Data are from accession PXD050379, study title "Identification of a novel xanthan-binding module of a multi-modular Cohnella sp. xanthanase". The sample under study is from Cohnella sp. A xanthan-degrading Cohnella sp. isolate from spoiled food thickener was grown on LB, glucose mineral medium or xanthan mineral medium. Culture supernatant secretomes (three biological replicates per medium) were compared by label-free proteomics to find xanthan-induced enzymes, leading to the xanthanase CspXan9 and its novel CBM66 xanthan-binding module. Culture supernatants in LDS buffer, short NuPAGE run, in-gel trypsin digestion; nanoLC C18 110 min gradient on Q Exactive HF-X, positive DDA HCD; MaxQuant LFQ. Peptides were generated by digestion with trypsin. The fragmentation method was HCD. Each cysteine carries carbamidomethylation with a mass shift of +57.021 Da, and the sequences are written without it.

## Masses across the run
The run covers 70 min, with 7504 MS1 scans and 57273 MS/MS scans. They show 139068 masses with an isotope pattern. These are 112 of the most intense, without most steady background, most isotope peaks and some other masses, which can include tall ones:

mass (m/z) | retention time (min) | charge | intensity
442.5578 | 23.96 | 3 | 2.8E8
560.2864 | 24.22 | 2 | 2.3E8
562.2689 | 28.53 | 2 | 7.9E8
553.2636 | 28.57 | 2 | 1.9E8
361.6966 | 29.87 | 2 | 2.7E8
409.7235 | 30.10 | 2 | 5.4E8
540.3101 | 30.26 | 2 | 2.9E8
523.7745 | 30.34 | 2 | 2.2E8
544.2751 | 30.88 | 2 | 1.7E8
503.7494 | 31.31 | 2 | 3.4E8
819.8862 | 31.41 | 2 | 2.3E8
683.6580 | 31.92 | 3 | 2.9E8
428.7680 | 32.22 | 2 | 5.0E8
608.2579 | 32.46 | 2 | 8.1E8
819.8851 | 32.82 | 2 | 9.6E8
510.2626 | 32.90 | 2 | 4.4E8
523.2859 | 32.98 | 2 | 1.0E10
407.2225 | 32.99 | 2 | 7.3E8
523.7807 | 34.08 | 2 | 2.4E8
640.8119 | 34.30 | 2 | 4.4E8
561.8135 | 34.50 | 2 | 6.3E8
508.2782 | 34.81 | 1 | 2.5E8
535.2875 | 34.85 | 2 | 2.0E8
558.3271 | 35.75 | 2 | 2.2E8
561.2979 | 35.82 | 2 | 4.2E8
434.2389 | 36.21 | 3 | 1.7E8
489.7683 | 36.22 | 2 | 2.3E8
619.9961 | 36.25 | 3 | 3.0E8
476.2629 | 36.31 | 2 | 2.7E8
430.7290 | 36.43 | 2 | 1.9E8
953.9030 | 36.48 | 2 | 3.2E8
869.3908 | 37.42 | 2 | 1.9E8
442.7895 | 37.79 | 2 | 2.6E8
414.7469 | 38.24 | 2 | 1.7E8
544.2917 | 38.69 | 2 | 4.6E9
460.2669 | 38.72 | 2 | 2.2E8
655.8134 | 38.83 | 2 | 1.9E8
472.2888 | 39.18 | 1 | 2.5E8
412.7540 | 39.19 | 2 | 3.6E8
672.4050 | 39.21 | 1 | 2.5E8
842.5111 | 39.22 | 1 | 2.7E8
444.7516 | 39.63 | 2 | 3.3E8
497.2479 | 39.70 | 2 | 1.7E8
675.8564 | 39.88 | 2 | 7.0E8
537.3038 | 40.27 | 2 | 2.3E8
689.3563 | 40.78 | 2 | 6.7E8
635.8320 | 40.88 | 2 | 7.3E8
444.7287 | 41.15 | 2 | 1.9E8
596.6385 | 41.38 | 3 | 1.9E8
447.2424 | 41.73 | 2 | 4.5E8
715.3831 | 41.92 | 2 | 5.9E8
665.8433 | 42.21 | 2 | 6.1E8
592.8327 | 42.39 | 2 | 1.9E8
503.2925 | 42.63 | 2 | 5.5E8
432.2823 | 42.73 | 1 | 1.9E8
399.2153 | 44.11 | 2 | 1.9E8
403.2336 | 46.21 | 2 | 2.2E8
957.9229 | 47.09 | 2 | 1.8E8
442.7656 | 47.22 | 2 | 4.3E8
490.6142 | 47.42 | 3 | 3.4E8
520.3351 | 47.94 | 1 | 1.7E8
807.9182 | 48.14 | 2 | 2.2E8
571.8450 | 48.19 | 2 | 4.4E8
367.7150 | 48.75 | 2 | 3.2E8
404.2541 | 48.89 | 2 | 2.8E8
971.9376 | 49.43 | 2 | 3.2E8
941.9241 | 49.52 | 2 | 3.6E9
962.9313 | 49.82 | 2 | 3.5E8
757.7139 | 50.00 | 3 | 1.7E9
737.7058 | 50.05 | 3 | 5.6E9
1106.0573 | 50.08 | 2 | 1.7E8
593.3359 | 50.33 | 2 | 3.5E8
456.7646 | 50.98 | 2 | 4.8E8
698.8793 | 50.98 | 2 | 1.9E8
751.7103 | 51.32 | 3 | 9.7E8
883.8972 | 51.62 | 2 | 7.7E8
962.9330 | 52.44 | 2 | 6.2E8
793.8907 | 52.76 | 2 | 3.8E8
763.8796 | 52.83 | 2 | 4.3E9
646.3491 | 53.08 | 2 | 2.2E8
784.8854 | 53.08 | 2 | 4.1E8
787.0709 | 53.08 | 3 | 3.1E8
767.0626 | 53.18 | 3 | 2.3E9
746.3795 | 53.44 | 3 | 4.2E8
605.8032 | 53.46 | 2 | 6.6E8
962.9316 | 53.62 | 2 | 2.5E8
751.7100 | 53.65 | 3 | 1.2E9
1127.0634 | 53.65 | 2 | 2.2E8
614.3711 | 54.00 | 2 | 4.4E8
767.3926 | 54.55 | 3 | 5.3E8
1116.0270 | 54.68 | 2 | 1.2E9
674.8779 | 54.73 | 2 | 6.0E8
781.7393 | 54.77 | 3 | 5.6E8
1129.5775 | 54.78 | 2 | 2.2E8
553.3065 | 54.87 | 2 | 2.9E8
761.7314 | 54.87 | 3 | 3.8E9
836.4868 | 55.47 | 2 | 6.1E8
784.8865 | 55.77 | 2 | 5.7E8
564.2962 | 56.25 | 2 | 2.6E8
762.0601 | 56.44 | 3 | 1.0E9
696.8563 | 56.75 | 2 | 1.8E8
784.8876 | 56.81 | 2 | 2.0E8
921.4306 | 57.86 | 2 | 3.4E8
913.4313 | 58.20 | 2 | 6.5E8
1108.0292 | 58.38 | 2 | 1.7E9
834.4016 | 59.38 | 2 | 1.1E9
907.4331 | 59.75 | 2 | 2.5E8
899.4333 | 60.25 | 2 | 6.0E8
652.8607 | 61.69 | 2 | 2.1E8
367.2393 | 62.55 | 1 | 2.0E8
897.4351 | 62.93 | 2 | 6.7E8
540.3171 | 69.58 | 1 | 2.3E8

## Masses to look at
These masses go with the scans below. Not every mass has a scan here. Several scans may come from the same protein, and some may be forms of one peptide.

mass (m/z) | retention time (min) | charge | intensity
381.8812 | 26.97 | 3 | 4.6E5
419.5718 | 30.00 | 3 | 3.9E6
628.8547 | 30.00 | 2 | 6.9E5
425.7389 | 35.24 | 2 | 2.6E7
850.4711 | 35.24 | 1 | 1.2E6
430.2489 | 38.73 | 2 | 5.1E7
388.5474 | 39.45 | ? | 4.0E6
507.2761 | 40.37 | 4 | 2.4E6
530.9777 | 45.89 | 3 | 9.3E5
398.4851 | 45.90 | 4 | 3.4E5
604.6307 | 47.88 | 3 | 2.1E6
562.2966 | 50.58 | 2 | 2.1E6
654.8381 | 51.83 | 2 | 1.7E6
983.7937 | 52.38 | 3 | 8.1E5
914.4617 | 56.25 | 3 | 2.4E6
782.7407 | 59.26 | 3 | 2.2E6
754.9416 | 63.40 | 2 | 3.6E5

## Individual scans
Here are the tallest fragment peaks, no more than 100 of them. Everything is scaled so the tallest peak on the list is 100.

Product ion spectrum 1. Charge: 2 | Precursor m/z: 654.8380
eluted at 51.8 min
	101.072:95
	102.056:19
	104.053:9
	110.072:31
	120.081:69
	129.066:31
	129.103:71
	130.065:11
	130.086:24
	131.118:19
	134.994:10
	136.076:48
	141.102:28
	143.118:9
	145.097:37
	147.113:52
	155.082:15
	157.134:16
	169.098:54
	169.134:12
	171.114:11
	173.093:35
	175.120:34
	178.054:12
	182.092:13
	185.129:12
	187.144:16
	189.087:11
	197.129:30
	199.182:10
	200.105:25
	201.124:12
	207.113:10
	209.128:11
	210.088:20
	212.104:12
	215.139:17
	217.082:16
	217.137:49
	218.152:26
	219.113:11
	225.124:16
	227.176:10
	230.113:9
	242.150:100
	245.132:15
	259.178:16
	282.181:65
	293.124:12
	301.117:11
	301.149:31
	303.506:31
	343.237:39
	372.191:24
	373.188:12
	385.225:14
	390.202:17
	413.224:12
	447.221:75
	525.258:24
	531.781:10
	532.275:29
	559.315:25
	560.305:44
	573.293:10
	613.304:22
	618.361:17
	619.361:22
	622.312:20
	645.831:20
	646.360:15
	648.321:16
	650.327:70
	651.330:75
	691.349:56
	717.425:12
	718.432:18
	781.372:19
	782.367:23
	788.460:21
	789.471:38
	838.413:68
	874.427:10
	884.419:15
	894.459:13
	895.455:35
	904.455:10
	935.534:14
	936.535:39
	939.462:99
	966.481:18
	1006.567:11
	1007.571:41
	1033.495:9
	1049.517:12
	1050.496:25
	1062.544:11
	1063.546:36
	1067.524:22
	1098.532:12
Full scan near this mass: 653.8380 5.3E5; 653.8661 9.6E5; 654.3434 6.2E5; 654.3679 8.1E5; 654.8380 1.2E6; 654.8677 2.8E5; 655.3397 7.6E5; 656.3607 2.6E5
Fragment annotation:
y1 +K	147.113
y2 +A	218.152
y4 +GD	390.202
y5 +G	447.221
y6 +I	560.305
y7 +M	691.349
y8 +F	838.413
y9 +T	939.462
y10 +Q	1067.524
b2 +GA	129.066
b3 +L	242.150
y1-H2O	129.103
y1-NH3	130.086
y2-NH3	201.124
y4-H2O	372.191
y10-H2O	1049.517
y10-NH3	1050.496
y10-H2O(2+)	525.258
a2	101.072
parent-H2O(2+)	645.831
int(GGDA)	301.117
immonium M	104.053
immonium F	120.081
Possible sequences:
  GALQTFMIGGDAK | secure, 99%
From: Alpha-amylase family glycosyl hydrolase (KB449_26665, A0ABT6TQH7, Cohnella hashimotonis)

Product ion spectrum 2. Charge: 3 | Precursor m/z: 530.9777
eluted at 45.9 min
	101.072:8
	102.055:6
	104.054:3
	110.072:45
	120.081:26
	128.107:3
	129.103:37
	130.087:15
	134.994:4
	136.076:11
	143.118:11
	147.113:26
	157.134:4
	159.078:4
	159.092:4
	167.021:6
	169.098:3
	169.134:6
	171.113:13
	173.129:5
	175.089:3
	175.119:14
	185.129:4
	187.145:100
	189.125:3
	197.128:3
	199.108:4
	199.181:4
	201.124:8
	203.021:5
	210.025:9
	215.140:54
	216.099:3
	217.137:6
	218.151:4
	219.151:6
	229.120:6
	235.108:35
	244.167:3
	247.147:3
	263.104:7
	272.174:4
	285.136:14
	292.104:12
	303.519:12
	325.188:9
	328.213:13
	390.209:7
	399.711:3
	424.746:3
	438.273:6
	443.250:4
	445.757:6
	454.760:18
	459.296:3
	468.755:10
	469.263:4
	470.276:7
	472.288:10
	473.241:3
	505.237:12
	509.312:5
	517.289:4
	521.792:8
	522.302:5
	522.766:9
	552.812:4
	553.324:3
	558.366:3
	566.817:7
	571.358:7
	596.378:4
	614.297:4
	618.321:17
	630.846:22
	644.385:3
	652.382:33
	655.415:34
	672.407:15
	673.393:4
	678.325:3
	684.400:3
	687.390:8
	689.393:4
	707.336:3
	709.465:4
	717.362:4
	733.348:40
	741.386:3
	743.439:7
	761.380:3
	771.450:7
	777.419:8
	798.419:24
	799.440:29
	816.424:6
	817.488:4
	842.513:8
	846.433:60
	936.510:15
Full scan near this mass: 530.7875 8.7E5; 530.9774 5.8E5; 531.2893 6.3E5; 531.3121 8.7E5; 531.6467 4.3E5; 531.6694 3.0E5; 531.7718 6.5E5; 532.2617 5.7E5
Fragment annotation:
y1 +K	147.113
y2 +A	218.151
y4 +QL	459.296
y5 +V	558.366
y6 +P	655.415
y6(2+)	328.213
y8(2+) +FH	470.276
b2 +GL	171.113
b6	652.382
b7 +F	799.440
b8 +H	936.510
b8(2+)	468.755
b9(2+) +P	517.289
b10(2+) +V	566.817
b11(2+) +Q	630.846
b12(2+) +L	687.390
y1-H2O	129.103
y1-NH3	130.087
y2-NH3	201.124
a2	143.118
a7	771.450
int(PVQ)	325.188
int(PVQL)	438.273
int(PVQLA)	509.312
immonium Q	101.072
immonium H	110.072
immonium F	120.081
Possible sequences:
  GLIRPDFHPVQLAK | secure, 99%
From: Indole-3-glycerol phosphate synthase (trpC, A0ABT6TF75, Cohnella hashimotonis)

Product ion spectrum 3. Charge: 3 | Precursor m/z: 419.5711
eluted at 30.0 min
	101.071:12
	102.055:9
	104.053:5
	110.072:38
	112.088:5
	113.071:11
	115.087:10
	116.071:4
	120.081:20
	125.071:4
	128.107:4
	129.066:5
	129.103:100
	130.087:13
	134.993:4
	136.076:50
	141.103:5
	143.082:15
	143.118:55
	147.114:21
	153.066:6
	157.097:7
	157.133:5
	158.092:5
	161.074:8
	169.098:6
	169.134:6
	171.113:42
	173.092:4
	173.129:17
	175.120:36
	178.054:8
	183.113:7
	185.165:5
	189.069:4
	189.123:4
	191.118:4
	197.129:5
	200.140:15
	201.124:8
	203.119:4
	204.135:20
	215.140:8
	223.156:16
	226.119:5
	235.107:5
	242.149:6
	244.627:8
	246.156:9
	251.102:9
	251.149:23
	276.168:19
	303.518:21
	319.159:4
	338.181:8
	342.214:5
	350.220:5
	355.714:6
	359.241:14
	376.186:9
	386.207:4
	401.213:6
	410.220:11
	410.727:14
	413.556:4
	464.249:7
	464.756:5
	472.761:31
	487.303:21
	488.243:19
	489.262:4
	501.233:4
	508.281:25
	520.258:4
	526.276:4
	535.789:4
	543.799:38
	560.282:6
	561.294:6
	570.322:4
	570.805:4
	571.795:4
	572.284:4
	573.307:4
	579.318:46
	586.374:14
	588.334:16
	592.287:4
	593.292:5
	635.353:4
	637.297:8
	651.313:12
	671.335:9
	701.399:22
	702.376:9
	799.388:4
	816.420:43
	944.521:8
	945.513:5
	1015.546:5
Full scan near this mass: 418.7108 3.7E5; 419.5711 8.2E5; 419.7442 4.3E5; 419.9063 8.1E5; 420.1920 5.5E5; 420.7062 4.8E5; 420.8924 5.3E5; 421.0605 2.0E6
Fragment annotation:
y1 +R	175.120
y2 +A	246.156
y3 +L	359.241
y4 +Q	487.303
y5 +V	586.374
y6 +D	701.399
y7 +D	816.420
y8 +K	944.521
y8(2+)	472.761
y9 +A	1015.546
y9(2+)	508.281
y10(2+) +A	543.799
y11(2+) +A	579.318
b2 +VA	171.113
b3 +A	242.149
b7	671.335
y1-NH3	158.092
y3-NH3	342.214
y7-NH3	799.388
y8-NH3(2+)	464.249
y11-NH3(2+)	570.805
a2	143.118
int(AAKD)	386.207
immonium Q	101.071
immonium R-NH3	112.088
Possible sequences:
  VAAAKDDVQLAR | secure, 99%
From: Alpha-amylase family glycosyl hydrolase (KB449_26665, A0ABT6TQH7, Cohnella hashimotonis)

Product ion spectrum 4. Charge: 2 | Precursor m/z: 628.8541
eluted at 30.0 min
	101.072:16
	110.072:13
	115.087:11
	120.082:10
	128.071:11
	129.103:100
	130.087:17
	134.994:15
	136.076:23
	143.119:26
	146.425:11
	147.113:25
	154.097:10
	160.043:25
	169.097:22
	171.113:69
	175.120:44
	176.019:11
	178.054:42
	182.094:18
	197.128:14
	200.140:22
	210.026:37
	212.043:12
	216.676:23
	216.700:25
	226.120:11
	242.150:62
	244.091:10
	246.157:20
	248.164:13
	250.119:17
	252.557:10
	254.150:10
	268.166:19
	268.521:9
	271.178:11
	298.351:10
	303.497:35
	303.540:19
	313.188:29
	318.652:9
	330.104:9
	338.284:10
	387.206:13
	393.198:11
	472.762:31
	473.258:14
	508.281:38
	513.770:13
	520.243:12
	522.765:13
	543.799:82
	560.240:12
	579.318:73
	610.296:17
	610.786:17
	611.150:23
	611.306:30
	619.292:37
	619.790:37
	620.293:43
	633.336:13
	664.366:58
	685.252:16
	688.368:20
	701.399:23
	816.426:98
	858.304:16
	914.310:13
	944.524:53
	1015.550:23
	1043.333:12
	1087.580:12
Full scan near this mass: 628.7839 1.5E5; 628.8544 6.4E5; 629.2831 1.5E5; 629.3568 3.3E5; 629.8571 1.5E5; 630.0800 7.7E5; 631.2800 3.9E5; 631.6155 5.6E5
The same neutral mass as scan 3, at another charge and at about the same time. Recurring here: that scan's y6, y7, y8, y8(2+), y9, y9(2+), y10(2+) and y11(2+).
Fragment annotation:
y1 +R	175.120
y2 +A	246.157
y6	701.399
y7 +D	816.426
y8 +K	944.524
y8(2+)	472.762
y9 +A	1015.550
y9(2+)	508.281
y10(2+) +A	543.799
y11(2+) +A	579.318
b2 +VA	171.113
b3 +A	242.150
b4 +A	313.188
a2	143.119
int(AAK)	271.178
immonium Q	101.072
Possible sequences:
  VAAAKDDVQLAR | secure, 99%
From: Alpha-amylase family glycosyl hydrolase (KB449_26665, A0ABT6TQH7, Cohnella hashimotonis)

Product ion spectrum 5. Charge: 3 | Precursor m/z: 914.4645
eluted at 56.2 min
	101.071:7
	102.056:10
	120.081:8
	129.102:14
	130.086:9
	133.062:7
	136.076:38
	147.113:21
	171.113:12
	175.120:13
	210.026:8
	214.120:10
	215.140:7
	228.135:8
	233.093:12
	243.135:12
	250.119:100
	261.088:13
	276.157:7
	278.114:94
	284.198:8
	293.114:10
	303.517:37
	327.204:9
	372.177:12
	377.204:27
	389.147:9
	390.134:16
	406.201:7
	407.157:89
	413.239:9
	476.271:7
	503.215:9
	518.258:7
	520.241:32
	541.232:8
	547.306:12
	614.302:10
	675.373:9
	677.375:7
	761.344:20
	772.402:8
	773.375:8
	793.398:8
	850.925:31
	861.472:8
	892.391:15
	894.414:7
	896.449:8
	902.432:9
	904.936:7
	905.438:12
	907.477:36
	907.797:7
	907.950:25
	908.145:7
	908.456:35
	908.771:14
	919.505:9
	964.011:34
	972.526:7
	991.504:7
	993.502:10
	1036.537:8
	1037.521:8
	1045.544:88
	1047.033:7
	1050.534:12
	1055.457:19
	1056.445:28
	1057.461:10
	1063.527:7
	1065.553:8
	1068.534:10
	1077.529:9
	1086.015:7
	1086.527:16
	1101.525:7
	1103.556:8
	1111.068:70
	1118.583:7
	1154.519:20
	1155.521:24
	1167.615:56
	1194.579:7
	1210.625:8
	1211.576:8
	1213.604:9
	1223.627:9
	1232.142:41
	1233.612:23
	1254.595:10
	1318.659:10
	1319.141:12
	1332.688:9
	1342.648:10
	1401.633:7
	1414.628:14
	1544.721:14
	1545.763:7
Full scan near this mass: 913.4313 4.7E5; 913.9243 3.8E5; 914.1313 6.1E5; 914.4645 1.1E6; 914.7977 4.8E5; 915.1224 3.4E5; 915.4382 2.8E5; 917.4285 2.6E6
Fragment annotation:
y1 +K	147.113
y2 +E	276.157
y3 +T	377.204
y4 +V	476.271
y5 +A	547.306
y6 +Q	675.373
y8 +SV	861.472
y10 +QE	1118.583
y11 +D	1233.612
y12 +V	1332.688
y14 +PD	1544.721
y15(2+) +R	850.925
y16(2+) +I	907.477
y17(2+) +I	964.011
y18(2+) +Y	1045.544
y19(2+) +M	1111.068
y20(2+) +L	1167.615
y21(2+) +E	1232.142
b2 +NY	278.114
b3 +E	407.157
b4 +L	520.241
y1-H2O	129.102
y1-NH3	130.086
y10-NH3	1101.525
y18-H2O(2+)	1036.537
y21-NH3(2+)	1223.627
b2-NH3	261.088
b3-H2O	389.147
b3-NH3	390.134
b4-NH3	503.215
a2	250.119
parent-NH3(3+)	908.456
int(AV)	171.113
int(EL-CO)	215.140
int(VQ)	228.135
int(EL)	243.135
int(YE)	293.114
int(YEL)	406.201
immonium Q	101.071
immonium E	102.056
immonium Y	136.076
Possible sequences:
  NYELMYIIRPDVDQESVQAVTEK as its M+1 isotope | secure, 99%
From: Small ribosomal subunit protein bS6 (rpsF, A0ABT6TRK2, Cohnella hashimotonis)

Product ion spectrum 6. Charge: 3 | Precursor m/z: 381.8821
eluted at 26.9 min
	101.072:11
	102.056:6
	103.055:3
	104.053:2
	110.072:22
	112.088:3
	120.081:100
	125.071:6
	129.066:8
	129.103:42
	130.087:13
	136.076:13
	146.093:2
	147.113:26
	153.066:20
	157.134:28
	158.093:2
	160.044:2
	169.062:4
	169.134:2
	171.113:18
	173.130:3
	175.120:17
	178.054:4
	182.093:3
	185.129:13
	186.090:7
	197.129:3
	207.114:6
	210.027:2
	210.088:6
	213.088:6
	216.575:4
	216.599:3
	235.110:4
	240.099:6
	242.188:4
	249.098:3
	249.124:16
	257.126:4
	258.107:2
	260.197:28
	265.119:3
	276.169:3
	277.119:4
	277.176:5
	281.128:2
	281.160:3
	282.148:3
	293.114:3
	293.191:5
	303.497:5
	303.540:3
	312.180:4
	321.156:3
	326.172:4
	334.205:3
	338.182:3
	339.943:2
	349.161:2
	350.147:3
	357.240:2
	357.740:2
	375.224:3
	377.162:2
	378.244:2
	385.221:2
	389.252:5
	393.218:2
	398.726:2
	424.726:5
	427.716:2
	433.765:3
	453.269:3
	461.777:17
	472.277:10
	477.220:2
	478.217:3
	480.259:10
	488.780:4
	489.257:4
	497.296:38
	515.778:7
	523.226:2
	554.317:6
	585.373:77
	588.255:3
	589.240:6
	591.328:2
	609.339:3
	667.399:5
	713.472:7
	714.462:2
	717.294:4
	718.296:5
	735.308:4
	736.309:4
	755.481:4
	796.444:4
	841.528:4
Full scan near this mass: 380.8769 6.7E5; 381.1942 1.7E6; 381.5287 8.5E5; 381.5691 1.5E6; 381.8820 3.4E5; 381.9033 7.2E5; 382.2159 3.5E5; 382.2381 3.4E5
Fragment annotation:
y1 +R	175.120
y2 +H	312.180
y4 +NK	554.317
y5 +I	667.399
y5(2+)	334.205
y6 +E	796.444
y6(2+)	398.726
y7(2+) +Y	480.259
y8(2+) +A	515.778
b2 +LA	185.129
y1-NH3	158.093
a2	157.134
immonium E	102.056
immonium H	110.072
immonium R-NH3	112.088
immonium Y	136.076
Possible sequences:
  LAYEINKHR | secure, 99%
From: Small ribosomal subunit protein bS6 (rpsF, A0ABT6TRK2, Cohnella hashimotonis)

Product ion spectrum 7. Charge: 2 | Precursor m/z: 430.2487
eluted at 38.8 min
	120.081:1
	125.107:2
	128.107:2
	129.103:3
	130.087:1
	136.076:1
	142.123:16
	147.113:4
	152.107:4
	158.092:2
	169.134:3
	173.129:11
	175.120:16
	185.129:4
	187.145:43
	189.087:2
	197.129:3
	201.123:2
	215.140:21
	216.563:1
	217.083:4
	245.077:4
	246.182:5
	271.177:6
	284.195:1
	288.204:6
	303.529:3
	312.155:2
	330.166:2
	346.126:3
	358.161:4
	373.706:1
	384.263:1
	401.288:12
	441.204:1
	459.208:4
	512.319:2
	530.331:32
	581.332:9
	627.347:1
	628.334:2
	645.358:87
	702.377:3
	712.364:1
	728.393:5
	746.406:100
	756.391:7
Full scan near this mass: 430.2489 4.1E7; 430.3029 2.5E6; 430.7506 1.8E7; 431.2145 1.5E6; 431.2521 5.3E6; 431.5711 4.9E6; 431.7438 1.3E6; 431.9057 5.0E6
Fragment annotation:
y1 +R	175.120
y2 +I	288.204
y3 +I	401.288
y4 +E	530.331
y5 +D	645.358
y6 +T	746.406
y6(2+)	373.706
b2 +IT	215.140
b3 +D	330.166
b4 +E	459.208
y1-NH3	158.092
y2-NH3	271.177
y3-NH3	384.263
y4-H2O	512.319
y5-H2O	627.347
y5-NH3	628.334
y6-H2O	728.393
b2-H2O	197.129
b3-H2O	312.155
b4-H2O	441.204
a2	187.145
int(TD-CO)	189.087
int(TD)	217.083
int(DE)	245.077
int(TDE)	346.126
int(DEI)	358.161
Possible sequences:
  ITDEIIR | secure, 99%
From: a variant or close relative of Small ribosomal subunit protein bS6 (rpsF, A0ABT6TRK2, Cohnella hashimotonis)

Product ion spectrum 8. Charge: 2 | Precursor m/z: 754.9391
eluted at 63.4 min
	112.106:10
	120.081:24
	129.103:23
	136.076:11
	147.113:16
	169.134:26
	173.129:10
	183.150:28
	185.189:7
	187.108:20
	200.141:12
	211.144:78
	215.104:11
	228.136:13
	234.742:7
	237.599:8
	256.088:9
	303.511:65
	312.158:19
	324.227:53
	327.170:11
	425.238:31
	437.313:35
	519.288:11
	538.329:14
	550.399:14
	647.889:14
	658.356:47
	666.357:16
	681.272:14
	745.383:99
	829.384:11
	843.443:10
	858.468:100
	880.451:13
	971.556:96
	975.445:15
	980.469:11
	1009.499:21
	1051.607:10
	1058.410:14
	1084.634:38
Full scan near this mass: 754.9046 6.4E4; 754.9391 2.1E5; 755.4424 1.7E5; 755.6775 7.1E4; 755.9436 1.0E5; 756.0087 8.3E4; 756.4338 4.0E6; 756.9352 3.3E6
Fragment annotation:
y6	658.356
y7 +S	745.383
y8 +L	858.468
y9 +L	971.556
y10 +I	1084.634
y12(2+) +PL	647.889
b2 +DV	215.104
b3 +P	312.158
b4 +L	425.238
b5 +I	538.329
a2	187.108
int(PL-CO)	183.150
int(PL)	211.144
int(PLI)	324.227
int(PLIL)	437.313
int(PLILL)	550.399
Possible sequences:
  DVPLILLSPDTLGR | secure, 99%
From: DNA-binding transcriptional LysR family regulator (DFP98_115124, A0A3D9JNC3, Cohnella phaseoli)

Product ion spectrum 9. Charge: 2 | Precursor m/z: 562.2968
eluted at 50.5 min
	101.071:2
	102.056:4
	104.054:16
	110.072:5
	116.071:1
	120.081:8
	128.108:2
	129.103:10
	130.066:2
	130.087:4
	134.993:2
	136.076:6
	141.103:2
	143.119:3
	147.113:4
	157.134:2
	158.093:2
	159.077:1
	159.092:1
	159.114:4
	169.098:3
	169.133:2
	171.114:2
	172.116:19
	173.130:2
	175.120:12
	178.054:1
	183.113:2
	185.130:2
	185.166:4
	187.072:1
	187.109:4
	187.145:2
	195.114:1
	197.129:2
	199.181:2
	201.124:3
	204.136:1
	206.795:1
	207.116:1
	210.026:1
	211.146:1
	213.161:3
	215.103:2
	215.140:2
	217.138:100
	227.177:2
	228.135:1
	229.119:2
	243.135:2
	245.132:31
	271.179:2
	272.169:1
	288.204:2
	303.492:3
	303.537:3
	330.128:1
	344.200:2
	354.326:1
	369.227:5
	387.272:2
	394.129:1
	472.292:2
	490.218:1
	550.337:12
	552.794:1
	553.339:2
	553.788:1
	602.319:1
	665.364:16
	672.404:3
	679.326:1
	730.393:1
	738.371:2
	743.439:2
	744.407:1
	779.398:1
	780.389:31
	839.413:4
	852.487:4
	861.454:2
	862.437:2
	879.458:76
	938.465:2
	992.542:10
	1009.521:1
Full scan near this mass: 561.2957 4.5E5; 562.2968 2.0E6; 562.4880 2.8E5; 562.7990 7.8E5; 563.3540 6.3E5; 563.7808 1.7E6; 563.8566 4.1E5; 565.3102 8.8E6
Fragment annotation:
y1 +R	175.120
y2 +L	288.204
y3 +V	387.272
y4 +Y	550.337
y5 +D	665.364
y6 +D	780.389
y7 +V	879.458
y8 +I	992.542
b2 +MI	245.132
b3 +V	344.200
y1-NH3	158.093
y2-NH3	271.179
y7-H2O	861.454
y7-NH3	862.437
a2	217.138
int(IV-CO)	185.166
int(VD-CO)	187.109
int(IV)	213.161
int(VD)	215.103
int(VDD)	330.128
immonium M	104.054
immonium Y	136.076
Possible sequences:
  MIVDDYVLR | secure, 99%
From: Alpha-amylase family glycosyl hydrolase (KB449_26665, A0ABT6TQH7, Cohnella hashimotonis)

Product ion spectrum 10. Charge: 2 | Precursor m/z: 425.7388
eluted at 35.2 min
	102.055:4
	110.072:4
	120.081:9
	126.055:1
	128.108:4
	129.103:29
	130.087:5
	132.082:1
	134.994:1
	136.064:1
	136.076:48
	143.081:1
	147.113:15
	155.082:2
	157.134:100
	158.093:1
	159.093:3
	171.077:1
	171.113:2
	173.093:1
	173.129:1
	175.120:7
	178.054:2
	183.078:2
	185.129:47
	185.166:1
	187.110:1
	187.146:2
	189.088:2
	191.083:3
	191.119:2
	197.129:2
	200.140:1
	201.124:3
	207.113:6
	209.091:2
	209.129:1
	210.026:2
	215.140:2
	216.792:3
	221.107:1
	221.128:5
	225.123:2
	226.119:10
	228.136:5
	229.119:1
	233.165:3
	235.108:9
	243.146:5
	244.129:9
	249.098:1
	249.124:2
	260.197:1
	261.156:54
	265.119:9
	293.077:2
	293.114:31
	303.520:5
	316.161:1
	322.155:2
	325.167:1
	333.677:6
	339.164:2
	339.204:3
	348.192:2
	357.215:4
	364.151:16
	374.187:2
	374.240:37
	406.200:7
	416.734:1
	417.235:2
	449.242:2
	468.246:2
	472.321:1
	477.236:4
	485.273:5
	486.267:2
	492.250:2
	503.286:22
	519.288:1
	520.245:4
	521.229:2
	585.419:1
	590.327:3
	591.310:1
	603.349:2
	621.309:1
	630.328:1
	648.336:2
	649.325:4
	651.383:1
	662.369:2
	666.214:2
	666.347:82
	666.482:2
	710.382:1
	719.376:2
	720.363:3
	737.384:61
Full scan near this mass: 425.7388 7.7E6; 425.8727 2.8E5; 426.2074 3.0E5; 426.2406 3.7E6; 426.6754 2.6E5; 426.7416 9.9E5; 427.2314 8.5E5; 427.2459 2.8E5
Relative to scan 6, this peptide measures about 293.16 Da lighter. The peaks in common include scan 6's b2. Shifted by that mass, divided by the ion's charge: scan 6's y4 to 261.156 (y2 here), y5 to 374.240 (y3 here), y6 to 503.286 (y4 here), y7(2+) to 333.677 (y5(2+) here).
Fragment annotation:
y1 +K	147.113
y2 +N	261.156
y3 +I	374.240
y4 +E	503.286
y5 +Y	666.347
y5(2+)	333.677
y6 +A	737.384
b2 +LA	185.129
b3 +Y	348.192
b4 +E	477.236
y1-H2O	129.103
y1-NH3	130.087
y2-H2O	243.146
y2-NH3	244.129
y3-NH3	357.215
y4-H2O	485.273
y5-H2O	648.336
y5-NH3	649.325
y5-NH3(2+)	325.167
y6-H2O	719.376
y6-NH3	720.363
a2	157.134
a4	449.242
parent-H2O(2+)	416.734
int(IN-CO)	200.140
int(AY-CO)	207.113
int(IN)	228.136
int(AY)	235.108
int(YE-CO)	265.119
int(YE)	293.114
int(AYE)	364.151
int(YEI)	406.200
int(YEIN)	520.245
immonium E	102.055
immonium Y	136.076
Possible sequences:
  LAYEINK | secure, 99%
From: Small ribosomal subunit protein bS6 (rpsF, A0ABT6TRK2, Cohnella hashimotonis)

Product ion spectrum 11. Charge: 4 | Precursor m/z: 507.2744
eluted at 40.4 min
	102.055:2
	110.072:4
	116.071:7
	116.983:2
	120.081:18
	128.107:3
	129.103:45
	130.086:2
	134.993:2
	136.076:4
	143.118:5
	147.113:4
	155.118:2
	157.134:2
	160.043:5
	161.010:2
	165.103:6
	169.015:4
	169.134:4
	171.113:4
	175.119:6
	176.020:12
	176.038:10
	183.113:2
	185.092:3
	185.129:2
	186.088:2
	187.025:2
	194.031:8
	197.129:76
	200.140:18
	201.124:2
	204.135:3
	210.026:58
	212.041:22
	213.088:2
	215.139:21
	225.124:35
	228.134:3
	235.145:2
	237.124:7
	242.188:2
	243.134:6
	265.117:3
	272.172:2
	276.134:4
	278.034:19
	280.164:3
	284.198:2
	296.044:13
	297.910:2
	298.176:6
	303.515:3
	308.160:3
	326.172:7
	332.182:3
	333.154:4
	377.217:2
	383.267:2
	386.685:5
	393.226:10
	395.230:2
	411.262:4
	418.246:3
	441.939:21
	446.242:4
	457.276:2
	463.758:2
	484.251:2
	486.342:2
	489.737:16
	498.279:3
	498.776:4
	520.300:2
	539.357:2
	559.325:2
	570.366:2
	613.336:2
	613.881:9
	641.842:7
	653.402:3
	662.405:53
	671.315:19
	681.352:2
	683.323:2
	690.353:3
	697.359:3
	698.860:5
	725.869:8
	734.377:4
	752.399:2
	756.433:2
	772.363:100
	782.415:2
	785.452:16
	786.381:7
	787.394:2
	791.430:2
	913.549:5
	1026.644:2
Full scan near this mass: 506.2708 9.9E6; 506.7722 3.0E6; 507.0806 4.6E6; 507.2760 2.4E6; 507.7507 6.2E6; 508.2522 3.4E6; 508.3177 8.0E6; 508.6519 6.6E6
Fragment annotation:
y1 +K	147.113
y2 +G	204.135
y6	697.359
y8(2+) +TK	463.758
y9(2+) +L	520.300
y11(2+) +GE	613.336
y12(2+) +G	641.842
y13(2+) +N	698.860
y14(2+) +A	734.377
b2 +FQ	276.134
b3 +G	333.154
b4 +I	446.242
b5 +I	559.325
y1-H2O	129.103
y1-NH3	130.086
y13-NH3(2+)	690.353
y14-NH3(2+)	725.869
y15-NH3(2+)	782.415
a4	418.246
immonium E	102.055
immonium H	110.072
immonium F	120.081
Possible sequences:
  FQGIIANGGELTKHEVQGK | probable, 90%
From: Small ribosomal subunit protein bS6 (rpsF, A0ABT6TRK2, Cohnella hashimotonis)

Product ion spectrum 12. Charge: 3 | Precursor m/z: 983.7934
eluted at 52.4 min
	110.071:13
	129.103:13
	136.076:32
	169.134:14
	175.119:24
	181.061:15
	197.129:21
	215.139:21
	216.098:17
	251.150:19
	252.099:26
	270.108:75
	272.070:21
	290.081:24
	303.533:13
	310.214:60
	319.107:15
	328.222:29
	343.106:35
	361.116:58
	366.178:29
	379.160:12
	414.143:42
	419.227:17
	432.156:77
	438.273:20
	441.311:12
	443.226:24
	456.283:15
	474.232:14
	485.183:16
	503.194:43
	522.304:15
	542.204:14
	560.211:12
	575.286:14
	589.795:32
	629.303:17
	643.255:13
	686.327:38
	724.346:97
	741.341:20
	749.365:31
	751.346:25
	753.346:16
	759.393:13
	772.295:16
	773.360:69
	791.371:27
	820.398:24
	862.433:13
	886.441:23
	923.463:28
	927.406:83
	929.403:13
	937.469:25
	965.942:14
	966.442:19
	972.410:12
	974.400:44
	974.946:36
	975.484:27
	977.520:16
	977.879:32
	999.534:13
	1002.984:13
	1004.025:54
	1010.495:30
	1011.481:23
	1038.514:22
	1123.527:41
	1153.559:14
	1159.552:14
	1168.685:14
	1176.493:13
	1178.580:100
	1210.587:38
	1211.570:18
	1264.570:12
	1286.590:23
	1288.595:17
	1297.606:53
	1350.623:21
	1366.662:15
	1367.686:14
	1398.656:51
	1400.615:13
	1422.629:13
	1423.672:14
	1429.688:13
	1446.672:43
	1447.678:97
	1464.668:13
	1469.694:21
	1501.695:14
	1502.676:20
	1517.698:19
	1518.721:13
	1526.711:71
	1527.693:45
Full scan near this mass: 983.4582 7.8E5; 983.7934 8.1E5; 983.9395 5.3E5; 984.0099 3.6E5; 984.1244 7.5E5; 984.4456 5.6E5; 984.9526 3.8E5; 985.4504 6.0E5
Fragment annotation:
y1 +R	175.119
y6	753.346
y8 +GL	923.463
y9 +S	1010.495
y11 +PA	1178.580
y11(2+)	589.795
y13 +GD	1350.623
y14 +P	1447.678
y14(2+)	724.346
y19(2+)	1011.481
b2 +HL	251.150
b3 +D	366.178
b6 +PMF	741.341
b8 +GE	927.406
b10 +PV	1123.527
b11 +Y	1286.590
b12 +N	1400.615
b13 +T	1501.695
b13(2+)	751.346
y14-H2O	1429.688
y19-NH3(2+)	1002.984
int(ASG)	216.098
int(PGD)	270.108
int(YNT)	379.160
int(PVYN)	474.232
int(PVYNT)	575.286
immonium H	110.071
immonium Y	136.076
Possible sequences:
  HLDPMFGEPVYNTPGDPASGLNYEATR as its M+1 isotope | secure, 99%
From: Alpha-amylase family glycosyl hydrolase (KB449_26665, A0ABT6TQH7, Cohnella hashimotonis)

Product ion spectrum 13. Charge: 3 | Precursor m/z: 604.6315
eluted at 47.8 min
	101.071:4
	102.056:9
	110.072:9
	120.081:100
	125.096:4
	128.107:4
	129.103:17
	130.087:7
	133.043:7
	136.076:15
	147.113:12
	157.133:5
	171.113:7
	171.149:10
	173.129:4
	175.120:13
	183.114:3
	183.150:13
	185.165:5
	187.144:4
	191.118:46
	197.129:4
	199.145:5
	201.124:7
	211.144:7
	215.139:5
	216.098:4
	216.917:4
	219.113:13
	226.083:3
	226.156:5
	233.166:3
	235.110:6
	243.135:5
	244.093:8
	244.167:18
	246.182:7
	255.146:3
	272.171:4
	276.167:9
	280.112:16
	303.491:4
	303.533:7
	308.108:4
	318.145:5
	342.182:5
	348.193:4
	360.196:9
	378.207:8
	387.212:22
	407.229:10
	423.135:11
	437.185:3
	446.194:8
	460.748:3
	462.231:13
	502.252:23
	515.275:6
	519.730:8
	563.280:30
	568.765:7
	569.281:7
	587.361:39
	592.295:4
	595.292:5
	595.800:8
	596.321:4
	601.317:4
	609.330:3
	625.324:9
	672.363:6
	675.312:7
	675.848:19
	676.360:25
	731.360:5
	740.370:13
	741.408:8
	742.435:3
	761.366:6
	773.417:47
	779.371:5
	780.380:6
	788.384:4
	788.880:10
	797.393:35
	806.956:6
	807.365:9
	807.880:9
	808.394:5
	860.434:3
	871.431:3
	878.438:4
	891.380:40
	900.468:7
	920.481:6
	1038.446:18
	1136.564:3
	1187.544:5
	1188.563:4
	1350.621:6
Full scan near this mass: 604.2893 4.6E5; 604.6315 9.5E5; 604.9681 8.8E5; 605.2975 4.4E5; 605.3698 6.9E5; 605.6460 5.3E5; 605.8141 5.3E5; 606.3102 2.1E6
Fragment annotation:
y1 +K	147.113
y2 +P	244.167
y3 +Y	407.229
y7	920.481
y7(2+)	460.748
y9 +ES	1136.564
y10(2+) +L	625.324
y11(2+) +T	675.848
y12(2+) +E	740.370
y13(2+) +N	797.393
b2 +AF	219.113
y1-H2O	129.103
y1-NH3	130.087
y2-H2O	226.156
y12-H2O(2+)	731.360
y13-H2O(2+)	788.384
y13-NH3(2+)	788.880
a2	191.118
immonium E	102.056
immonium F	120.081
immonium Y	136.076
Possible sequences:
  AFNETLESIREDYPK | secure, 98%
From: Alpha-amylase family glycosyl hydrolase (KB449_26665, A0ABT6TQH7, Cohnella hashimotonis)
Apparently also in the isolation window: RPGGFCTDFPLTGETR [z=3] - y1 175.120, y2 276.167, y4 462.231, b5 515.275, y5 563.280, y6 676.360, y7 773.417, b8 891.380, b9 1038.446

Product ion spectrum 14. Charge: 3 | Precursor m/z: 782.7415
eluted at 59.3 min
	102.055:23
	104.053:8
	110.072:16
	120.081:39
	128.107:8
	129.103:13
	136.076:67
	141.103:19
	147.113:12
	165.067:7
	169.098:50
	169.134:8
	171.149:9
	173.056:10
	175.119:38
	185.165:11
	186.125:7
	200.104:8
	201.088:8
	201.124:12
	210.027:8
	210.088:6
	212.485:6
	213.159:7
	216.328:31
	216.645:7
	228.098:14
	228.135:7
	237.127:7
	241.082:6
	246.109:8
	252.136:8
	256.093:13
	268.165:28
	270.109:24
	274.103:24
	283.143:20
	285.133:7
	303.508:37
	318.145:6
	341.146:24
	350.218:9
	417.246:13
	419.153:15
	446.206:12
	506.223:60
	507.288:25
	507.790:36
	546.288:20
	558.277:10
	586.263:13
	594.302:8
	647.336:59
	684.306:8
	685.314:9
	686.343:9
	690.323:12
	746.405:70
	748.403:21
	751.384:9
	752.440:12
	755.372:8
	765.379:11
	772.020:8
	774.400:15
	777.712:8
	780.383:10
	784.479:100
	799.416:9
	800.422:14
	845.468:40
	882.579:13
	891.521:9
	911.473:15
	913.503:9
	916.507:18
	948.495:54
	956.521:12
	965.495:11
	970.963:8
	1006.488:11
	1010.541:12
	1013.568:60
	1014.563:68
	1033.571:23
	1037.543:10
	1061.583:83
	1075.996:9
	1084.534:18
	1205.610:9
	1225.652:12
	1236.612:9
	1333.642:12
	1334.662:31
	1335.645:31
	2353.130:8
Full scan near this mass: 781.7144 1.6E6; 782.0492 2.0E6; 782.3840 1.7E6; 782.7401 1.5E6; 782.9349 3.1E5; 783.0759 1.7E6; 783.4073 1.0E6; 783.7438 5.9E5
Fragment annotation:
y1 +R	175.119
y3 +LE	417.246
y4 +E	546.288
y5 +T	647.336
y6 +V	746.405
y7 +V	845.468
y8 +A	916.507
y9 +P	1013.568
y9(2+)	507.288
b2 +DG	173.056
b3 +T	274.103
b12	1333.642
b18(2+)	965.495
b3-H2O	256.093
b4-H2O	419.153
b10-H2O(2+)	558.277
a3	246.109
int(PAV)	268.165
int(LVH)	350.218
immonium E	102.055
immonium H	110.072
immonium F	120.081
immonium Y	136.076
y9+i	1014.563
Possible sequences:
  DGTYVLVHFTAEPAVVTELER | secure, 99%
From: Small ribosomal subunit protein bS6 (rpsF, A0ABT6TRK2, Cohnella hashimotonis)

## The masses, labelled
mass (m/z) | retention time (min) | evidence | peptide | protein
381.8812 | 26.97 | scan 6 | LAYEINKHR | rpsF
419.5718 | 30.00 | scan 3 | VAAAKDDVQLAR | Alpha-amylase family glycosyl hydrolase (A0ABT6TQH7)
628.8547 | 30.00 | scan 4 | VAAAKDDVQLAR | Alpha-amylase family glycosyl hydrolase (A0ABT6TQH7)
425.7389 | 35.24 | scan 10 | LAYEINK | rpsF
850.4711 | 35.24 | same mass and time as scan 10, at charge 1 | LAYEINK | rpsF
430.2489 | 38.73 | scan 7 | ITDEIIR | a variant or close relative of rpsF
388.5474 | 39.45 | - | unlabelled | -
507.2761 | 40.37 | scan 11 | FQGIIANGGELTKHEVQGK | rpsF
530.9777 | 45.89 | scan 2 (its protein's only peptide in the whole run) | GLIRPDFHPVQLAK | trpC (rests on one peptide)
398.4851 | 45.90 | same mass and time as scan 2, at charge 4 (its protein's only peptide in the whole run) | GLIRPDFHPVQLAK | trpC (rests on one peptide)
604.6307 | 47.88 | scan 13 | AFNETLESIREDYPK | Alpha-amylase family glycosyl hydrolase (A0ABT6TQH7)
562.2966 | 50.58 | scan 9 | MIVDDYVLR | Alpha-amylase family glycosyl hydrolase (A0ABT6TQH7)
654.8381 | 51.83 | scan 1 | GALQTFMIGGDAK | Alpha-amylase family glycosyl hydrolase (A0ABT6TQH7)
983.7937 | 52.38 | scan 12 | HLDPMFGEPVYNTPGDPASGLNYEATR as its M+1 isotope | Alpha-amylase family glycosyl hydrolase (A0ABT6TQH7)
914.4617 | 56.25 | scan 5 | NYELMYIIRPDVDQESVQAVTEK as its M+1 isotope | rpsF
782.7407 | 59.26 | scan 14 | DGTYVLVHFTAEPAVVTELER | rpsF
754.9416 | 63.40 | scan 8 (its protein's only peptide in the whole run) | DVPLILLSPDTLGR | DNA-binding transcriptional LysR family regulator (A0A3D9JNC3) (rests on one peptide)

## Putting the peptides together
- Scans 1, 3, 4, 9, 12 and 13: 5 peptides of Alpha-amylase family glycosyl hydrolase (KB449_26665, A0ABT6TQH7, Cohnella hashimotonis). These scans cover residues 293-304, 542-568, 831-858 and 1489-1497 of its 2008 residues.
- Scans 5, 6, 7, 10, 11 and 14: 6 peptides of Small ribosomal subunit protein bS6 (rpsF, A0ABT6TRK2, Cohnella hashimotonis) or of its close relatives.